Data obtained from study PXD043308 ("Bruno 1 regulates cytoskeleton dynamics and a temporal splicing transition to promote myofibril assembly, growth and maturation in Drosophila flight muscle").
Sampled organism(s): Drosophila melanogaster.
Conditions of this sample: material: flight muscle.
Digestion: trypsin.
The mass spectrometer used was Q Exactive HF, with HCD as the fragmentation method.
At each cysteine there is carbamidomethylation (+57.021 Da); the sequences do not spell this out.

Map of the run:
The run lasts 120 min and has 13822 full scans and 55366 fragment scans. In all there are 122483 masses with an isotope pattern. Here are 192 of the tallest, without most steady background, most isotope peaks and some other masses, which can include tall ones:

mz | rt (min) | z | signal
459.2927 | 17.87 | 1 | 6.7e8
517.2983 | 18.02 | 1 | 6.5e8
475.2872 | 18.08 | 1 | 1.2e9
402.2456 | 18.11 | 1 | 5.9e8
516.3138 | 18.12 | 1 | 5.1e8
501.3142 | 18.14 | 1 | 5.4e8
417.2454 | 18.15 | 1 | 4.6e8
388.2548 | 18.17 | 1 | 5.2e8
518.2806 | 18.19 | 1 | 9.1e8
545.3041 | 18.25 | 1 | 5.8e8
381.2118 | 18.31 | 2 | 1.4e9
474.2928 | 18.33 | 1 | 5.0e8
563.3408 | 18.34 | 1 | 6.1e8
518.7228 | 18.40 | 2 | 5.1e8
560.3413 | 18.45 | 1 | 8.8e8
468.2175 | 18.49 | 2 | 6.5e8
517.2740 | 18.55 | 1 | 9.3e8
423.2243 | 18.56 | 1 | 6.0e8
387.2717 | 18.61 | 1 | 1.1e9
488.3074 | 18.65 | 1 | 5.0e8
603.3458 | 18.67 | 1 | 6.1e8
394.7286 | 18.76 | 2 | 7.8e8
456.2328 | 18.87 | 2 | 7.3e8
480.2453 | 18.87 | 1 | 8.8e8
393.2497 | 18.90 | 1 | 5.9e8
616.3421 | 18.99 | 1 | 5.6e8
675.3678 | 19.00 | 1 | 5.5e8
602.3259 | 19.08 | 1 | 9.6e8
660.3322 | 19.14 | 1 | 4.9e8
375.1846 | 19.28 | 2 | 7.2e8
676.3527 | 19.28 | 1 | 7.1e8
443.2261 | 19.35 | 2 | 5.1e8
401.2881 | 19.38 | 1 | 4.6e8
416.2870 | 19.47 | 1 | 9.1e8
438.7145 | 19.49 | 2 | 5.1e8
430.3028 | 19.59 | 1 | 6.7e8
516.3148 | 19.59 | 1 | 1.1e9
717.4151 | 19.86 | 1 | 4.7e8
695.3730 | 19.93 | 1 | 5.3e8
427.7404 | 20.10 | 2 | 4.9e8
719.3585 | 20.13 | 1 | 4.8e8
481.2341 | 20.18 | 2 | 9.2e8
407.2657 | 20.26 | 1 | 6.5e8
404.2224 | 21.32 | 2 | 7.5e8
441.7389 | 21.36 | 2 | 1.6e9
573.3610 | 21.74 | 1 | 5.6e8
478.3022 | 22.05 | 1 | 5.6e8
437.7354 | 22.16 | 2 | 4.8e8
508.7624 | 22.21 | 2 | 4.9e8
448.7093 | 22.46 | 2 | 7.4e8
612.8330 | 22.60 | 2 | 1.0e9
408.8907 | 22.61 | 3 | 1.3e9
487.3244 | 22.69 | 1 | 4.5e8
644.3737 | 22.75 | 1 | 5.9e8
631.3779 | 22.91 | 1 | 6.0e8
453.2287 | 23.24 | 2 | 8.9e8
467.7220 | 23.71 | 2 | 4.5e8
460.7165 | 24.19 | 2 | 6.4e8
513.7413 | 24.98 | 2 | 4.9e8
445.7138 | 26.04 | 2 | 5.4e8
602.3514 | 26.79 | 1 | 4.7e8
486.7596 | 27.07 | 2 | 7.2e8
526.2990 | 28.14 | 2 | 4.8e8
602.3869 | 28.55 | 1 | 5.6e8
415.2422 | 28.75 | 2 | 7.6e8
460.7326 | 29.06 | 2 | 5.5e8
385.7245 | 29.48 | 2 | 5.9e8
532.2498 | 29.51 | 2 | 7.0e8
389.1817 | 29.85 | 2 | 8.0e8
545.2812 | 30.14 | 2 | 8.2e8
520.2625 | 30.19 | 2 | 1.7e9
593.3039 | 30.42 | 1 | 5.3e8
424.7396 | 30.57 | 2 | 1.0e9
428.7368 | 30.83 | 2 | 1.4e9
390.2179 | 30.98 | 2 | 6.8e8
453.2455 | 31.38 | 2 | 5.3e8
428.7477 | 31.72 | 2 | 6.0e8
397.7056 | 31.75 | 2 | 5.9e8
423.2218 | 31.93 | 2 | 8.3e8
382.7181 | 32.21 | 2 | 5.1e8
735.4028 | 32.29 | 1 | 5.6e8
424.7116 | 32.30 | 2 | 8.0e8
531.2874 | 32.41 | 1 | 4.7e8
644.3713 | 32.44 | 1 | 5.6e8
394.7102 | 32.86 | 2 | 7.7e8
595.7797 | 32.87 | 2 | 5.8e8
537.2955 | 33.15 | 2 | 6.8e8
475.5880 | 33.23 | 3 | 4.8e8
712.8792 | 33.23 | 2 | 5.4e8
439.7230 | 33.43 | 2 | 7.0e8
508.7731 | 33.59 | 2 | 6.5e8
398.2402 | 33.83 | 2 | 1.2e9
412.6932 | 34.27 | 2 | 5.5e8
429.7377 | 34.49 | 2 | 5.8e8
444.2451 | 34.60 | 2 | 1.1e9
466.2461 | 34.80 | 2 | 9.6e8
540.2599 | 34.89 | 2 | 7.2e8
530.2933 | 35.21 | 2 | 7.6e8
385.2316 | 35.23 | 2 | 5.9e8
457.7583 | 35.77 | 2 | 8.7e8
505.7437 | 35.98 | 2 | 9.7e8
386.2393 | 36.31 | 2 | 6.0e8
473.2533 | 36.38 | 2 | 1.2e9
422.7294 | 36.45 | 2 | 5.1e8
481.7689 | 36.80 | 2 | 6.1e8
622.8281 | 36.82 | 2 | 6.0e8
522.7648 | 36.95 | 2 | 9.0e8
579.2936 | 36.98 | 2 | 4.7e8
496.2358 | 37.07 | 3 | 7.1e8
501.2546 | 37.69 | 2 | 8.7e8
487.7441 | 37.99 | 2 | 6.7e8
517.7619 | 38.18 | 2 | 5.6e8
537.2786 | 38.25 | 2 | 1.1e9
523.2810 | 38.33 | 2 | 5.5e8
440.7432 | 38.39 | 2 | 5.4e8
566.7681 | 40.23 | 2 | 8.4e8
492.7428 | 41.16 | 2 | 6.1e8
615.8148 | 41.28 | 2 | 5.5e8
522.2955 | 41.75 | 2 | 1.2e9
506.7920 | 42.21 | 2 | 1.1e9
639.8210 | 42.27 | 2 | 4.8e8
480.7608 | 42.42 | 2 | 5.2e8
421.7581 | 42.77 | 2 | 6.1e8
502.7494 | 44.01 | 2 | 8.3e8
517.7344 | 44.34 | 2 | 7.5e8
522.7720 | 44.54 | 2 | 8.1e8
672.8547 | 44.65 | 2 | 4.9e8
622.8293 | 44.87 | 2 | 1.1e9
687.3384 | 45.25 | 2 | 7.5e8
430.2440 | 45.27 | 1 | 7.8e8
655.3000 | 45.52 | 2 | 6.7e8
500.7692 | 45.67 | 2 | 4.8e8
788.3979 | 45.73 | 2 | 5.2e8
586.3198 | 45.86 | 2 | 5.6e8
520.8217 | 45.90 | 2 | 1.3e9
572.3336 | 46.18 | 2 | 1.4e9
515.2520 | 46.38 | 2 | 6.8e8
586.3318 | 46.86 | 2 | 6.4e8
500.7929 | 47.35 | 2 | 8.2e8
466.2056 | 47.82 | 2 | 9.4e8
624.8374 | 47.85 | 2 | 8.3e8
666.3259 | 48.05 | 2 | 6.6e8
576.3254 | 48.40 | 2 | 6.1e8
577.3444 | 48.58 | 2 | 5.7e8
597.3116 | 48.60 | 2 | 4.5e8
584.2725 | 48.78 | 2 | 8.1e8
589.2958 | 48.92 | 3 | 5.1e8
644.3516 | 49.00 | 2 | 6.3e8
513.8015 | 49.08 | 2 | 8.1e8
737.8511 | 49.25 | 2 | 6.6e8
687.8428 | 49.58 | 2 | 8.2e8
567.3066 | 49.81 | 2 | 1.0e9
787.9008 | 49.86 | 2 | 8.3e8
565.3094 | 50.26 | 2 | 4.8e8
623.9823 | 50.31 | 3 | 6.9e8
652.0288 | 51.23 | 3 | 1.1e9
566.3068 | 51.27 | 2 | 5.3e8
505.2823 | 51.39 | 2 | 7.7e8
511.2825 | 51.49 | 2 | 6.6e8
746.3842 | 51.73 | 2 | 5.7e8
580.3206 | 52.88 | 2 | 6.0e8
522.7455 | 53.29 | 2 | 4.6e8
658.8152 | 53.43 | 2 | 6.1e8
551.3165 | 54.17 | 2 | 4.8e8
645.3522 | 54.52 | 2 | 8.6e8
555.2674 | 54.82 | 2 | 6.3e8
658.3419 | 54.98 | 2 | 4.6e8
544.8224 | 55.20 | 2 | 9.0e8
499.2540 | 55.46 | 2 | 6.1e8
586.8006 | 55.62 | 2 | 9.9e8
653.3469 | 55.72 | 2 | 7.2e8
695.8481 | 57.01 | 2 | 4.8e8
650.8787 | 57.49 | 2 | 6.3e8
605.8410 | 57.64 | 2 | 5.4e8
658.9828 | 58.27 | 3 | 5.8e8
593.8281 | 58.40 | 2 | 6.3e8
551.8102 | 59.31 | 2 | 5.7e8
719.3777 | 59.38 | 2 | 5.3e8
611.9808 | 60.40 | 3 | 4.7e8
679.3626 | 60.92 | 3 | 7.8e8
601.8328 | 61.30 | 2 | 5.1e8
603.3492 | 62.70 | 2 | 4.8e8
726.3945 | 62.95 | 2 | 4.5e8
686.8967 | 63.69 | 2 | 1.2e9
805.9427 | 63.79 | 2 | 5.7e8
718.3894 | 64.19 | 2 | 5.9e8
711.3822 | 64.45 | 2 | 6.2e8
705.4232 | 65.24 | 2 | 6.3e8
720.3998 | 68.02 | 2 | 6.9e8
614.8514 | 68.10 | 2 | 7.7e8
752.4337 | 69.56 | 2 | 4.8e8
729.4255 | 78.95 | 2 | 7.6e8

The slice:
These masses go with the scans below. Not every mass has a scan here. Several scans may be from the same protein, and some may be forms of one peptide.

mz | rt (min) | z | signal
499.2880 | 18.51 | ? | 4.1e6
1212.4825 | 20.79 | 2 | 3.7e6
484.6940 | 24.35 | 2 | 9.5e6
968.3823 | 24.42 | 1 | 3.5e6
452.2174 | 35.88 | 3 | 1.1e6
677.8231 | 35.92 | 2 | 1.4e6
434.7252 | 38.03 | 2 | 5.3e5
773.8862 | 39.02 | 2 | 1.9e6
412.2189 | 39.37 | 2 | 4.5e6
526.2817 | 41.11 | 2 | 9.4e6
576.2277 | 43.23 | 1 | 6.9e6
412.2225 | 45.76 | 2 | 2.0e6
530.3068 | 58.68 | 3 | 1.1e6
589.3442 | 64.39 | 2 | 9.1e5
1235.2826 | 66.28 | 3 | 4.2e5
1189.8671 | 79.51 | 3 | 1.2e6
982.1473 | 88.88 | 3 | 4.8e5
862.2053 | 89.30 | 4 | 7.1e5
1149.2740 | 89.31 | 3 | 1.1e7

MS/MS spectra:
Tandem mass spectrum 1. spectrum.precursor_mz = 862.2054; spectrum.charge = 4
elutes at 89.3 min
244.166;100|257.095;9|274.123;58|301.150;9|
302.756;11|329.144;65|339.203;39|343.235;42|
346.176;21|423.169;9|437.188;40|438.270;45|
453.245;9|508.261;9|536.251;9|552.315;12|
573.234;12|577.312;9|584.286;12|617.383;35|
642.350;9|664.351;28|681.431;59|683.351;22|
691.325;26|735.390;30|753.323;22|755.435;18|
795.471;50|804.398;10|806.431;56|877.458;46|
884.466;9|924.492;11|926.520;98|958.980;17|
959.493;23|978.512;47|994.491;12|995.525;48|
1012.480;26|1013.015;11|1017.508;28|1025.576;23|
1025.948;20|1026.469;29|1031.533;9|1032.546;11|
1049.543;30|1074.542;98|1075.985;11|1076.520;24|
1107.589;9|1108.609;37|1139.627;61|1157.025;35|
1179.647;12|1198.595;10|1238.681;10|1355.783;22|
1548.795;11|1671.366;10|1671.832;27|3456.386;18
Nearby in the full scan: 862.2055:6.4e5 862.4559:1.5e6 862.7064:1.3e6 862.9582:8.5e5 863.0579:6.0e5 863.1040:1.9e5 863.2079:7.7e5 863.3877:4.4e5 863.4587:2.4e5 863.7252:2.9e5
Explained peaks: 244.17 y2, 343.24 y3, 681.43 y6, 795.47 y7, 926.52 y8, 1025.58 y9, 1139.63 y10, 1238.68 y11, 329.14 b3, 753.32 b6, 1012.48 b18^2, 573.23 b5-NH3, 301.15 a3, 339.20 internal PQI, 438.27 internal PQIV, 453.25 internal NPQI
Best match: DNVFNYYIPLHGLVSYGALAVNVMNPQIVPK [90%]

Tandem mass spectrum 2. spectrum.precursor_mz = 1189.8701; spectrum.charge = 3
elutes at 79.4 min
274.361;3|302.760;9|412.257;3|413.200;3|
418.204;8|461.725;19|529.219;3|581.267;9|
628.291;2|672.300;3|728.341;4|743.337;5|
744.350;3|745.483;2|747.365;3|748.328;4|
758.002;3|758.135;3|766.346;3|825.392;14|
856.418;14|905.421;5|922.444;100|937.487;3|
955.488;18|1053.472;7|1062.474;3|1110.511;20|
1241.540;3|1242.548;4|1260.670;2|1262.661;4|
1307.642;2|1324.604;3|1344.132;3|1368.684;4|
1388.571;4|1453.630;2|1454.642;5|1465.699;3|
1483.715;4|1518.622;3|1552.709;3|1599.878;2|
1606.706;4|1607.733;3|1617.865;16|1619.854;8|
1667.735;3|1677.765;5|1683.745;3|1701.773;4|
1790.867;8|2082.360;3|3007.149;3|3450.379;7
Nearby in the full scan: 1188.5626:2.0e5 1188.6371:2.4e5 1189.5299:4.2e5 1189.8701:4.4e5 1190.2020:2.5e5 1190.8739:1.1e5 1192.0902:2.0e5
Explained peaks: no ion series assigned
Best match: none found

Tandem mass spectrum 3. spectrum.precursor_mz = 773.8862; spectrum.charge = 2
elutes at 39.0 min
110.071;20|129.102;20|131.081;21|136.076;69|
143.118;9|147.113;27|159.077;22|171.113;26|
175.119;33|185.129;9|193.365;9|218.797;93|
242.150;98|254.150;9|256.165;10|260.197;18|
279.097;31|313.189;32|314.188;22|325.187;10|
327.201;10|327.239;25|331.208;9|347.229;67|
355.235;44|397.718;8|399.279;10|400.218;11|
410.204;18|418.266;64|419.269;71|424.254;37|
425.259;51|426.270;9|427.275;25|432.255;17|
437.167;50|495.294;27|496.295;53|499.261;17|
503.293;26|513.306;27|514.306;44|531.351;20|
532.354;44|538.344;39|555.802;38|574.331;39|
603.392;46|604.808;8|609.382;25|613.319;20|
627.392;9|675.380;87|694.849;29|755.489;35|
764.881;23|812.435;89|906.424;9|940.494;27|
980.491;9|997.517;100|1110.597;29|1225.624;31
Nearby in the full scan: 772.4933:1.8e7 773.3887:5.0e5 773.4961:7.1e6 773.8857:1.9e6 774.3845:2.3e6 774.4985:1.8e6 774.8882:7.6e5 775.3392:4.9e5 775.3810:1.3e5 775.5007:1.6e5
Explained peaks: 175.12 y1, 331.21 y3, 432.26 y4, 503.29 y5, 574.33 y6, 675.38 y7, 812.44 y8, 940.49 y9, 997.52 y10, 499.26 y10^2, 1110.60 y11, 555.80 y11^2, 1225.62 y12, 613.32 y12^2, 694.85 y13^2, 159.08 b2, 437.17 b4, 397.72 y8-H2O^2, 980.49 y10-NH3, 604.81 y12-NH3^2, 131.08 a2, 764.88 precursor-H2O^2, 143.12 internal LG-CO, 171.11 internal LG, 279.10 internal YD, 110.07 immonium H, 136.08 immonium Y
Best match: SAYDLGQHTAATGVR [99%]

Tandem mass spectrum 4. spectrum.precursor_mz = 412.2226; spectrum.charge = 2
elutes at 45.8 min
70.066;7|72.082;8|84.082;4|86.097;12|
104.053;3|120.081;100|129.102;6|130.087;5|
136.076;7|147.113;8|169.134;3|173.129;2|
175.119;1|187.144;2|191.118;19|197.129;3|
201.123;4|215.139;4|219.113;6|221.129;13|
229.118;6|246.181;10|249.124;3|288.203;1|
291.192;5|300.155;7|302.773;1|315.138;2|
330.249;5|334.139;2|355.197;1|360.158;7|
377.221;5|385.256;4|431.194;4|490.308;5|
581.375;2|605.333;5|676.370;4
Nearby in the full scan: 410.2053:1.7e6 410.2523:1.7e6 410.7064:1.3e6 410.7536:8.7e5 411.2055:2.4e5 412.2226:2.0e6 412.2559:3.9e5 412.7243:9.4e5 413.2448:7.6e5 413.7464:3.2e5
Explained peaks: 147.11 y1, 246.18 y2, 377.22 y3, 490.31 y4, 605.33 y5, 676.37 y6, 219.11 b2, 334.14 b3, 129.10 y1-H2O, 130.09 y1-NH3, 191.12 a2, 201.12 internal DL-CO, 229.12 internal DL, 300.16 internal ADL, 360.16 internal DLM, 431.19 internal ADLM, 72.08 immonium V, 84.08 immonium K-NH3, 86.10 immonium L/I, 104.05 immonium M, 120.08 immonium F
Best match: FADLMVK [99%]

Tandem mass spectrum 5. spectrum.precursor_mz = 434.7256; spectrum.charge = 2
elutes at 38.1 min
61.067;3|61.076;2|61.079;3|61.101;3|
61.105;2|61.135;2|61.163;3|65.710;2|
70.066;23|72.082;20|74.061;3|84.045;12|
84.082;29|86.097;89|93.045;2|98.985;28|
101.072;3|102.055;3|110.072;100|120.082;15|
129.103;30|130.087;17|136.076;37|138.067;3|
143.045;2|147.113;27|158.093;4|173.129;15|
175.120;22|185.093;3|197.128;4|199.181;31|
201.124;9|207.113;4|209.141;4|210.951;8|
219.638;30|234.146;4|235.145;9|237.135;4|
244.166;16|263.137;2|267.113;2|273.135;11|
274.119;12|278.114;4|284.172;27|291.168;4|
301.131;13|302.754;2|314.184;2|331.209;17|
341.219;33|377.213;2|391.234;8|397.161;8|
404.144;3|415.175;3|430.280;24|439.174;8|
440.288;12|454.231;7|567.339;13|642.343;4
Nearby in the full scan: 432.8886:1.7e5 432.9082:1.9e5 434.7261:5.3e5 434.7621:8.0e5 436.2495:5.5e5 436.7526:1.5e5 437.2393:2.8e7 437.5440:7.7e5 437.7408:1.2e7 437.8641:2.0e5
Explained peaks: 175.12 y1, 331.21 y3, 430.28 y4, 567.34 y5, 284.17 y5^2, 377.21 y6^2, 439.17 b3, 158.09 y1-NH3, 314.18 y3-NH3, 274.12 a2, 72.08 immonium V, 110.07 immonium H
Best match: DWHVGVR [95%]

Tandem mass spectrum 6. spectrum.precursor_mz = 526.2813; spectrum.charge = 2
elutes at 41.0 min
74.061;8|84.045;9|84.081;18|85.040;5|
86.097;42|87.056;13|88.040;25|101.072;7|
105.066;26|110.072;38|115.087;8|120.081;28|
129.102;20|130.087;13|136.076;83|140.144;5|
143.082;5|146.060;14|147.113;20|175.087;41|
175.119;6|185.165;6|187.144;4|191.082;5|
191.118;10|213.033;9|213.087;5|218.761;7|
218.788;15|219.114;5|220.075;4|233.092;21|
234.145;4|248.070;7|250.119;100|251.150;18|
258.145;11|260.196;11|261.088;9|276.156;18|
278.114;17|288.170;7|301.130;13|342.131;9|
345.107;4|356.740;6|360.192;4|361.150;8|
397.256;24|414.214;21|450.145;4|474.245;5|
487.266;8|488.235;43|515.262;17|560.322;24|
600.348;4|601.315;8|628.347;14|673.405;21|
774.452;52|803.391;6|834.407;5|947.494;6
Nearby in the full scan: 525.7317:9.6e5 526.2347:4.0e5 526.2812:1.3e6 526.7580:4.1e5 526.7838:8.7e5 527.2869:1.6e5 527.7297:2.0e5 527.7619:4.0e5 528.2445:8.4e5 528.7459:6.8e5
Explained peaks: 147.11 y1, 260.20 y2, 397.26 y3, 560.32 y4, 673.41 y5, 774.45 y6, 278.11 b2, 129.10 y1-H2O, 130.09 y1-NH3, 261.09 b2-NH3, 361.15 b3-H2O, 87.06 a1, 250.12 a2, 251.15 internal HL, 301.13 internal YH, 414.21 internal LYH, 515.26 internal TLYH, 74.06 immonium T, 84.08 immonium K-NH3, 86.10 immonium L/I, 110.07 immonium H, 136.08 immonium Y
Best match: NYTLYHLK [99%]

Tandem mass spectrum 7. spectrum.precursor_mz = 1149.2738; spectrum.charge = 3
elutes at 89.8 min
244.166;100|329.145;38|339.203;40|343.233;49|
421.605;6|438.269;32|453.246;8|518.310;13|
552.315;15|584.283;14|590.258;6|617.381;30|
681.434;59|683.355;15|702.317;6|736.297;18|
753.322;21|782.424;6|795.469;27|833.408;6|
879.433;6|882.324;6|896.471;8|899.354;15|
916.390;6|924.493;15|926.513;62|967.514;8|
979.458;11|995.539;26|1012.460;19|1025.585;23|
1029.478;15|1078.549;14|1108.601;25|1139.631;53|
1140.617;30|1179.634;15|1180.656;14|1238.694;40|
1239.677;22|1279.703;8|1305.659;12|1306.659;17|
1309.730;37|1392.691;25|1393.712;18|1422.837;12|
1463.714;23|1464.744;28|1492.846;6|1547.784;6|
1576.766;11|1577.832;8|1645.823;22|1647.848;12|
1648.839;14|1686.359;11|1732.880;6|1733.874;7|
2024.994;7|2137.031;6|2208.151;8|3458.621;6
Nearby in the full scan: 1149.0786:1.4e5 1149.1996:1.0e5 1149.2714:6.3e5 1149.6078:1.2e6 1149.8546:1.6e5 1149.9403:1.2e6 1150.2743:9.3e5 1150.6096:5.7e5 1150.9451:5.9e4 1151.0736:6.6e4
The same neutral mass as scan 1, at another charge. The peaks in common include that scan's y2, y3, y6, y7, y8, y9, y10 and y11.
Explained peaks: 244.17 y2, 343.23 y3, 681.43 y6, 795.47 y7, 926.51 y8, 1025.59 y9, 1139.63 y10, 1238.69 y11, 1309.73 y12, 1422.84 y13, 329.15 b3, 590.26 b5, 753.32 b6, 916.39 b7, 1029.48 b8, 1645.82 b14, 1732.88 b15, 2208.15 b20, 736.30 b6-NH3, 899.35 b7-NH3, 1012.46 b8-NH3, 339.20 internal PQI, 438.27 internal PQIV, 453.25 internal NPQI, 518.31 internal PLHGL, 617.38 internal PLHGLV, 1733.87 b15 13C
Best match: DNVFNYYIPLHGLVSYGALAVNVMNPQIVPK [99%]

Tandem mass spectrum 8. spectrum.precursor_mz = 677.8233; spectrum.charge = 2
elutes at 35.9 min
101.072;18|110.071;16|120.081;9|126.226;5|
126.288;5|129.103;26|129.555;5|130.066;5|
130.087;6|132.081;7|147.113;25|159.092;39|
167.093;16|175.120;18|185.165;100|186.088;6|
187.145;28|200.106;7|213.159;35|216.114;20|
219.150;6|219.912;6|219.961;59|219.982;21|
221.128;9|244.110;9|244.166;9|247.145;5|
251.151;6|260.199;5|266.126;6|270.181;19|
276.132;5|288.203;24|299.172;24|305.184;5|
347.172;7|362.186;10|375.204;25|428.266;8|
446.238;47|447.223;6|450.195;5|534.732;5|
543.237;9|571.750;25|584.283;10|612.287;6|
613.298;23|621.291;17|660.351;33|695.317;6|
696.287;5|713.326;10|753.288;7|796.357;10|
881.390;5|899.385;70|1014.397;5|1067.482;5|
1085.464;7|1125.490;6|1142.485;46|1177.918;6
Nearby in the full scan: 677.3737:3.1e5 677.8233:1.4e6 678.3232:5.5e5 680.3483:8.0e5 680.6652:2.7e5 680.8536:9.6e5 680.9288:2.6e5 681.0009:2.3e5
Explained peaks: 147.11 y1, 447.22 y4, 584.28 y5, 713.33 y6, 899.39 y8, 450.20 y8^2, 1085.46 y9, 543.24 y9^2, 1142.49 y10, 571.75 y10^2, 621.29 y11^2, 213.16 b2, 270.18 b3, 129.10 y1-H2O, 130.09 y1-NH3, 695.32 y6-H2O, 696.29 y6-NH3, 881.39 y8-H2O, 534.73 y9-NH3^2, 612.29 y11-H2O^2, 185.17 a2, 216.11 internal GW-CO, 244.11 internal GW, 110.07 immonium H, 159.09 immonium W
Best match: LVGWGEEHNGEK [99%]

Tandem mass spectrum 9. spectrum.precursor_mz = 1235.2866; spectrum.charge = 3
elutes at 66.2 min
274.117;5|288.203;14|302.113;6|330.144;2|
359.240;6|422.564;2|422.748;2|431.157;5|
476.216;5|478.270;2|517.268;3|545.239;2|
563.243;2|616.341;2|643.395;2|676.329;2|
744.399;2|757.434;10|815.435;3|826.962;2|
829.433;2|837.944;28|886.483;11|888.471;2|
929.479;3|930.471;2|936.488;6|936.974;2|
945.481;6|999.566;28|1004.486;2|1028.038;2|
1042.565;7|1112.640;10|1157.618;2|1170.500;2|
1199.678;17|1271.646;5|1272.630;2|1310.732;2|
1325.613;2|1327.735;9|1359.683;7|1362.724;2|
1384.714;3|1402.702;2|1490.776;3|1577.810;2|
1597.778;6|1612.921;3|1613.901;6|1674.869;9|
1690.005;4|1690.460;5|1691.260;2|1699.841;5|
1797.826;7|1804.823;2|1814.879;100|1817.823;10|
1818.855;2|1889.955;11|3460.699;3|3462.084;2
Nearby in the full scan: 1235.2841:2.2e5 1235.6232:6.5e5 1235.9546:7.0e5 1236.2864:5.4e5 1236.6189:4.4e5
Explained peaks: no ion series assigned
Best match: not identified

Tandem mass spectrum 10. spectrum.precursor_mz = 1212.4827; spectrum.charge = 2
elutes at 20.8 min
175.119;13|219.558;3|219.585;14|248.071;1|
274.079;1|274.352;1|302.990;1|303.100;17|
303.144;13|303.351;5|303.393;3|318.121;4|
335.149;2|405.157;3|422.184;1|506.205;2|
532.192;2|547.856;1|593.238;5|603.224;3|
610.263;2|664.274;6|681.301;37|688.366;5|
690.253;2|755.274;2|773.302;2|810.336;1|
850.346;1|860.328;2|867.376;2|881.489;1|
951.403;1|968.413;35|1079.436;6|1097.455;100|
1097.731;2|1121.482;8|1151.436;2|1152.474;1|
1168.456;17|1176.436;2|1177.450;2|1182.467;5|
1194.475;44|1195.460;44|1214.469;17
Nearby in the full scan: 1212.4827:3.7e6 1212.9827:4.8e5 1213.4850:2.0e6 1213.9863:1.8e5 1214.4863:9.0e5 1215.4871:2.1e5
Explained peaks: no ion series assigned
Best match: none found

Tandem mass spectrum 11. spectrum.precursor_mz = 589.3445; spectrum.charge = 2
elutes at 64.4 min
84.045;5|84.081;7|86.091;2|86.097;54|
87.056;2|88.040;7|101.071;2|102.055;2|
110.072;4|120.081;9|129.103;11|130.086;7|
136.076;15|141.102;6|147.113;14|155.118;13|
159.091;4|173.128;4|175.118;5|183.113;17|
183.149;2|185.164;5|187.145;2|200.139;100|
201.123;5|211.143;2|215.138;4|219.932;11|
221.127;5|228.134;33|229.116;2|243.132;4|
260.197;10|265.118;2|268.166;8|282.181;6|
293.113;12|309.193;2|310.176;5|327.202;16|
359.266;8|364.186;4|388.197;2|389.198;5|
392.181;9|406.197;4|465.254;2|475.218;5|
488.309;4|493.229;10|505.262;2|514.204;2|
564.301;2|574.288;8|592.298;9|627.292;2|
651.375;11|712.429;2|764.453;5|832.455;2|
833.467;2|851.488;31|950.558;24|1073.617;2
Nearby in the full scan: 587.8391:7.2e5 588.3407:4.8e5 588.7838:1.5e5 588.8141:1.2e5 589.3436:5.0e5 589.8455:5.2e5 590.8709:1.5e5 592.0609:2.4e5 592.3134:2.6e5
Explained peaks: 147.11 y1, 260.20 y2, 359.27 y3, 488.31 y4, 651.38 y5, 764.45 y6, 851.49 y7, 950.56 y8, 228.13 b2, 327.20 b3, 129.10 y1-H2O, 130.09 y1-NH3, 309.19 b3-H2O, 310.18 b3-NH3, 87.06 a1, 200.14 a2, 173.13 internal SI-CO, 183.11 internal SI-H2O, 201.12 internal SI, 229.12 internal EV, 265.12 internal YE-CO, 293.11 internal YE, 364.19 internal SIY, 392.18 internal YEV, 406.20 internal IYE, 493.23 internal SIYE, 505.26 internal IYEV, 84.05 immonium E-H2O, 84.08 immonium K-NH3, 86.10 immonium L/I, 102.06 immonium E, 136.08 immonium Y
Best match: NLVSIYEVLK [99%]

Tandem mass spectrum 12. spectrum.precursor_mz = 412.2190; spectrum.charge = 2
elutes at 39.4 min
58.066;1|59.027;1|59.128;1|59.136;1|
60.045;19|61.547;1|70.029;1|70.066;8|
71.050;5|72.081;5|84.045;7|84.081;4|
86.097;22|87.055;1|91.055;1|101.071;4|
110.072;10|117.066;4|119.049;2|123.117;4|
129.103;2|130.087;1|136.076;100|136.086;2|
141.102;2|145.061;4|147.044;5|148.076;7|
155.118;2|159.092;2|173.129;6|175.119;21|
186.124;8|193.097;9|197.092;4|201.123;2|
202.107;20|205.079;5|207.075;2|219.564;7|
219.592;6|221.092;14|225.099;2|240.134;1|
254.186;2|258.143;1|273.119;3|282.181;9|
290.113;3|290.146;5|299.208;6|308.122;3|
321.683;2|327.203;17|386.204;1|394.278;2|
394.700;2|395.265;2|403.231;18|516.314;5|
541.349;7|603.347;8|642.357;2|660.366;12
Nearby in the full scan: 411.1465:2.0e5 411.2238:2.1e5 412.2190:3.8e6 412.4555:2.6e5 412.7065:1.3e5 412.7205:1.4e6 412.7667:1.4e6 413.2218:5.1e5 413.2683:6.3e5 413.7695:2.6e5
Explained peaks: 175.12 y1, 290.15 y2, 403.23 y3, 516.31 y4, 603.35 y5, 660.37 y6, 221.09 b2, 308.12 b3, 273.12 y2-NH3, 386.20 y3-NH3, 642.36 y6-H2O, 321.68 y6-H2O^2, 290.11 b3-H2O, 193.10 a2, 117.07 internal GS-CO, 145.06 internal GS, 173.13 internal SI-CO, 201.12 internal SI, 240.13 internal GSI-H2O, 258.14 internal GSI, 60.05 immonium S, 86.10 immonium L/I, 136.08 immonium Y
Best match: YGSILDR [99%]

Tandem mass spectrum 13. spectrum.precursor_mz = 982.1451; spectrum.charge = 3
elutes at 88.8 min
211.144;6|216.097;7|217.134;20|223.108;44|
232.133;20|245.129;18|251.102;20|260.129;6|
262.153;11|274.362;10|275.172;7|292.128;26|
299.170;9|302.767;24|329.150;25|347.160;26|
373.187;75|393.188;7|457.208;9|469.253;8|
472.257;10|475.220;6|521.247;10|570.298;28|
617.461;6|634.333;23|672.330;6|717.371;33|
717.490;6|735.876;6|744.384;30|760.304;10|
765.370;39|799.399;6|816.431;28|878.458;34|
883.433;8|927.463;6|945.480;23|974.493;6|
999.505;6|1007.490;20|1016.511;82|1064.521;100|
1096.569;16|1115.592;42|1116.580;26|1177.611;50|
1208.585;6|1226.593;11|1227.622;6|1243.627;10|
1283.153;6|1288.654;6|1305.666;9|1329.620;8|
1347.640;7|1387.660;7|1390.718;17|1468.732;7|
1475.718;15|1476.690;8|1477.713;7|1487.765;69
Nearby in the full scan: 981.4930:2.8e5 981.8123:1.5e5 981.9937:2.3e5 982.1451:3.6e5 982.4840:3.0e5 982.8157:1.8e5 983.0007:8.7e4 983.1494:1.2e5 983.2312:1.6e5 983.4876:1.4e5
Explained peaks: 262.15 y2, 393.19 y3, 521.25 y4, 634.33 y5, 765.37 y6, 878.46 y7, 1007.49 y8, 1064.52 y9, 1177.61 y10, 1305.67 y11, 1468.73 y12, 251.10 b2, 1347.64 b12, 1475.72 b14, 245.13 y2-NH3, 1288.65 y11-NH3, 883.43 y16-NH3^2, 1329.62 b12-H2O, 223.11 a2, 292.13 internal GFS, 299.17 internal QLG, 373.19 internal MLQ
Best match: SYEPIVMHGFSVGAYQLGEIMLQMSR via the M+1 peak [99%]

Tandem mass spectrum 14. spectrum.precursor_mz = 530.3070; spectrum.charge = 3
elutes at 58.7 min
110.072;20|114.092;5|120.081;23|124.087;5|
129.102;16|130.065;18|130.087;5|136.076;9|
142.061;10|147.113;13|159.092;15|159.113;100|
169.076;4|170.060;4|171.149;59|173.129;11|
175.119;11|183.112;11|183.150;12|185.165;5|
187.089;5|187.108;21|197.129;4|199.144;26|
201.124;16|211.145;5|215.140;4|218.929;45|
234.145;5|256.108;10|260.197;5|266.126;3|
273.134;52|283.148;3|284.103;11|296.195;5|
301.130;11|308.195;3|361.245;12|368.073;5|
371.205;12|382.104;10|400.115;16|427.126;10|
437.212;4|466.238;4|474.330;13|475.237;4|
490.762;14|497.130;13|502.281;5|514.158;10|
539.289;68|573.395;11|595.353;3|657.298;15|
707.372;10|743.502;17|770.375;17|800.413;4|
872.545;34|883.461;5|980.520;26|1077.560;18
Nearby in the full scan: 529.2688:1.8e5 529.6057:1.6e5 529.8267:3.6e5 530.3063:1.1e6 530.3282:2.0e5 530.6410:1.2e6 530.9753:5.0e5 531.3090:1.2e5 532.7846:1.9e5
Explained peaks: 147.11 y1, 234.15 y2, 371.21 y3, 657.30 y6, 770.38 y7, 883.46 y8, 980.52 y9, 490.76 y9^2, 1077.56 y10, 539.29 y10^2, 199.14 b2, 129.10 y1-H2O, 130.09 y1-NH3, 171.15 a2, 308.20 internal LPP, 110.07 immonium H
Best match: VVLSLPPIINGDHSK [99%]

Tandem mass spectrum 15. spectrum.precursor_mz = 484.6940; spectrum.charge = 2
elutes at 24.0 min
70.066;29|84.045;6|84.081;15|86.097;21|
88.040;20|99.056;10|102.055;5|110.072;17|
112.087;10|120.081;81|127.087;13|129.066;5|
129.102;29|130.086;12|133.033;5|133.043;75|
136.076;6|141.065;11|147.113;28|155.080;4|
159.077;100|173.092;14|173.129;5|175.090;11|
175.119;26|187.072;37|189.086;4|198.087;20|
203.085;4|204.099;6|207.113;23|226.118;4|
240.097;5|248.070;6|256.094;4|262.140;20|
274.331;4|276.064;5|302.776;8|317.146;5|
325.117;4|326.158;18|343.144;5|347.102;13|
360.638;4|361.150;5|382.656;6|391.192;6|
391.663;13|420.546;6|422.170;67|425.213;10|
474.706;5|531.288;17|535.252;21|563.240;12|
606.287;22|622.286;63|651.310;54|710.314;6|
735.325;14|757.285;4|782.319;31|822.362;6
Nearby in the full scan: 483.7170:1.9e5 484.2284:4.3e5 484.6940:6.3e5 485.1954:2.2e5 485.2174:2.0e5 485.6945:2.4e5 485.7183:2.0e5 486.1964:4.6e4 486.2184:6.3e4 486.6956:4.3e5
Explained peaks: 147.11 y1, 262.14 y2, 422.17 y3, 535.25 y4, 622.29 y5, 782.32 y6, 391.66 y6^2, 187.07 b2, 347.10 b3, 129.10 y1-H2O, 130.09 y1-NH3, 382.66 y6-H2O^2, 88.04 a1, 159.08 a2, 248.07 internal CS, 276.06 internal CD, 84.08 immonium K-NH3, 86.10 immonium L/I, 133.04 immonium C(cam)
Best match: DACSICDK [99%]

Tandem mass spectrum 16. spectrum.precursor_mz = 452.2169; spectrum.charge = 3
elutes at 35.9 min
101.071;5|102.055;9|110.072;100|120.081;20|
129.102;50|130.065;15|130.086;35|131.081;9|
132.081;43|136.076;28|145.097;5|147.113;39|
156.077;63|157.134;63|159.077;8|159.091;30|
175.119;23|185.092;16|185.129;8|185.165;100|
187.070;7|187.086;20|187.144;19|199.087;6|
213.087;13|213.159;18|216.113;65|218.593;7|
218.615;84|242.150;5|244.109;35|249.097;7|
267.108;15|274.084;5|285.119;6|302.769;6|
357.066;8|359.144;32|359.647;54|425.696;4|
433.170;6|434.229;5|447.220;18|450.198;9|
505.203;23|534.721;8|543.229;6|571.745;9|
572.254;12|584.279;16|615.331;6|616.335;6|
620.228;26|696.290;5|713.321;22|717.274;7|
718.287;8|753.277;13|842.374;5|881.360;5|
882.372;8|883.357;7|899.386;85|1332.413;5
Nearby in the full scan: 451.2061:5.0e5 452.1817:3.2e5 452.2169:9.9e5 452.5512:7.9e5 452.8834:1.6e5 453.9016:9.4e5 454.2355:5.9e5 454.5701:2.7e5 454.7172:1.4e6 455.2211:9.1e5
The same neutral mass as scan 8, in a different charge state and at about the same time. Shared peaks include that scan's y1, y4, y5, y6, y8, y8^2, y9^2 and y10^2.
Explained peaks: 147.11 y1, 447.22 y4, 584.28 y5, 713.32 y6, 842.37 y7, 899.39 y8, 450.20 y8^2, 543.23 y9^2, 571.75 y10^2, 213.16 b2, 129.10 y1-H2O, 130.09 y1-NH3, 696.29 y6-NH3, 534.72 y9-NH3^2, 185.17 a2, 102.06 immonium E, 110.07 immonium H, 159.09 immonium W
Best match: LVGWGEEHNGEK [99%]

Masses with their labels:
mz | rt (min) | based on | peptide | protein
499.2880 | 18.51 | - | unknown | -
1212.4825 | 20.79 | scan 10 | unknown | -
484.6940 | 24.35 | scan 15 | DACSICDK | GEO09659p1 (Q6NP72)
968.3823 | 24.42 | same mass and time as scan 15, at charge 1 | DACSICDK | GEO09659p1 (Q6NP72)
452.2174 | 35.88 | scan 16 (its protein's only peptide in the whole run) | LVGWGEEHNGEK | Swim (rests on one peptide)
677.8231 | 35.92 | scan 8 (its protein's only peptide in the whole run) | LVGWGEEHNGEK | Swim (rests on one peptide)
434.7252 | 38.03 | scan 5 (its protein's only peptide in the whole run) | DWHVGVR | Nmt (rests on one peptide)
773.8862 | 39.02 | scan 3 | SAYDLGQHTAATGVR | GlyRS
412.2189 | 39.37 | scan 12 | YGSILDR | LD15586p (Q7K274)
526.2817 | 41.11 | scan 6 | NYTLYHLK | LD15586p (Q7K274)
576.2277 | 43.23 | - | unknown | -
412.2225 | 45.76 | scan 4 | FADLMVK | GlyRS
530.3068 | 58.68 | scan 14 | VVLSLPPIINGDHSK | beta-PheRS
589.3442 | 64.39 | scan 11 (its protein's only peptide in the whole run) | NLVSIYEVLK | GH07340p (Q9VWL4) (rests on one peptide)
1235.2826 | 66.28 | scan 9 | unknown | -
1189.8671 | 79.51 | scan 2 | unknown | -
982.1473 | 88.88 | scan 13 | SYEPIVMHGFSVGAYQLGEIMLQMSR via the M+1 peak | LD15586p (Q7K274)
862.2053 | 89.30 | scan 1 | DNVFNYYIPLHGLVSYGALAVNVMNPQIVPK | GEO09659p1 (Q6NP72)
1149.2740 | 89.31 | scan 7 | DNVFNYYIPLHGLVSYGALAVNVMNPQIVPK | GEO09659p1 (Q6NP72)

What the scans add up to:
- Scans 1, 7 and 15: 2 peptides of GEO09659p1 (Dmel\CG13220, Q6NP72). These scans cover residues 8-15 and 24-54 of its 153 residues.
- Scans 3 and 4: 2 peptides of Glycine--tRNA ligase (GlyRS, Q9VUK8). These scans cover residues 230-236 and 497-511 of its 765 residues.
- Scans 6, 12 and 13: 3 peptides of LD15586p (l(2)k09913, Q7K274). These scans cover residues 208-233, 238-244 and 280-287 of its 389 residues.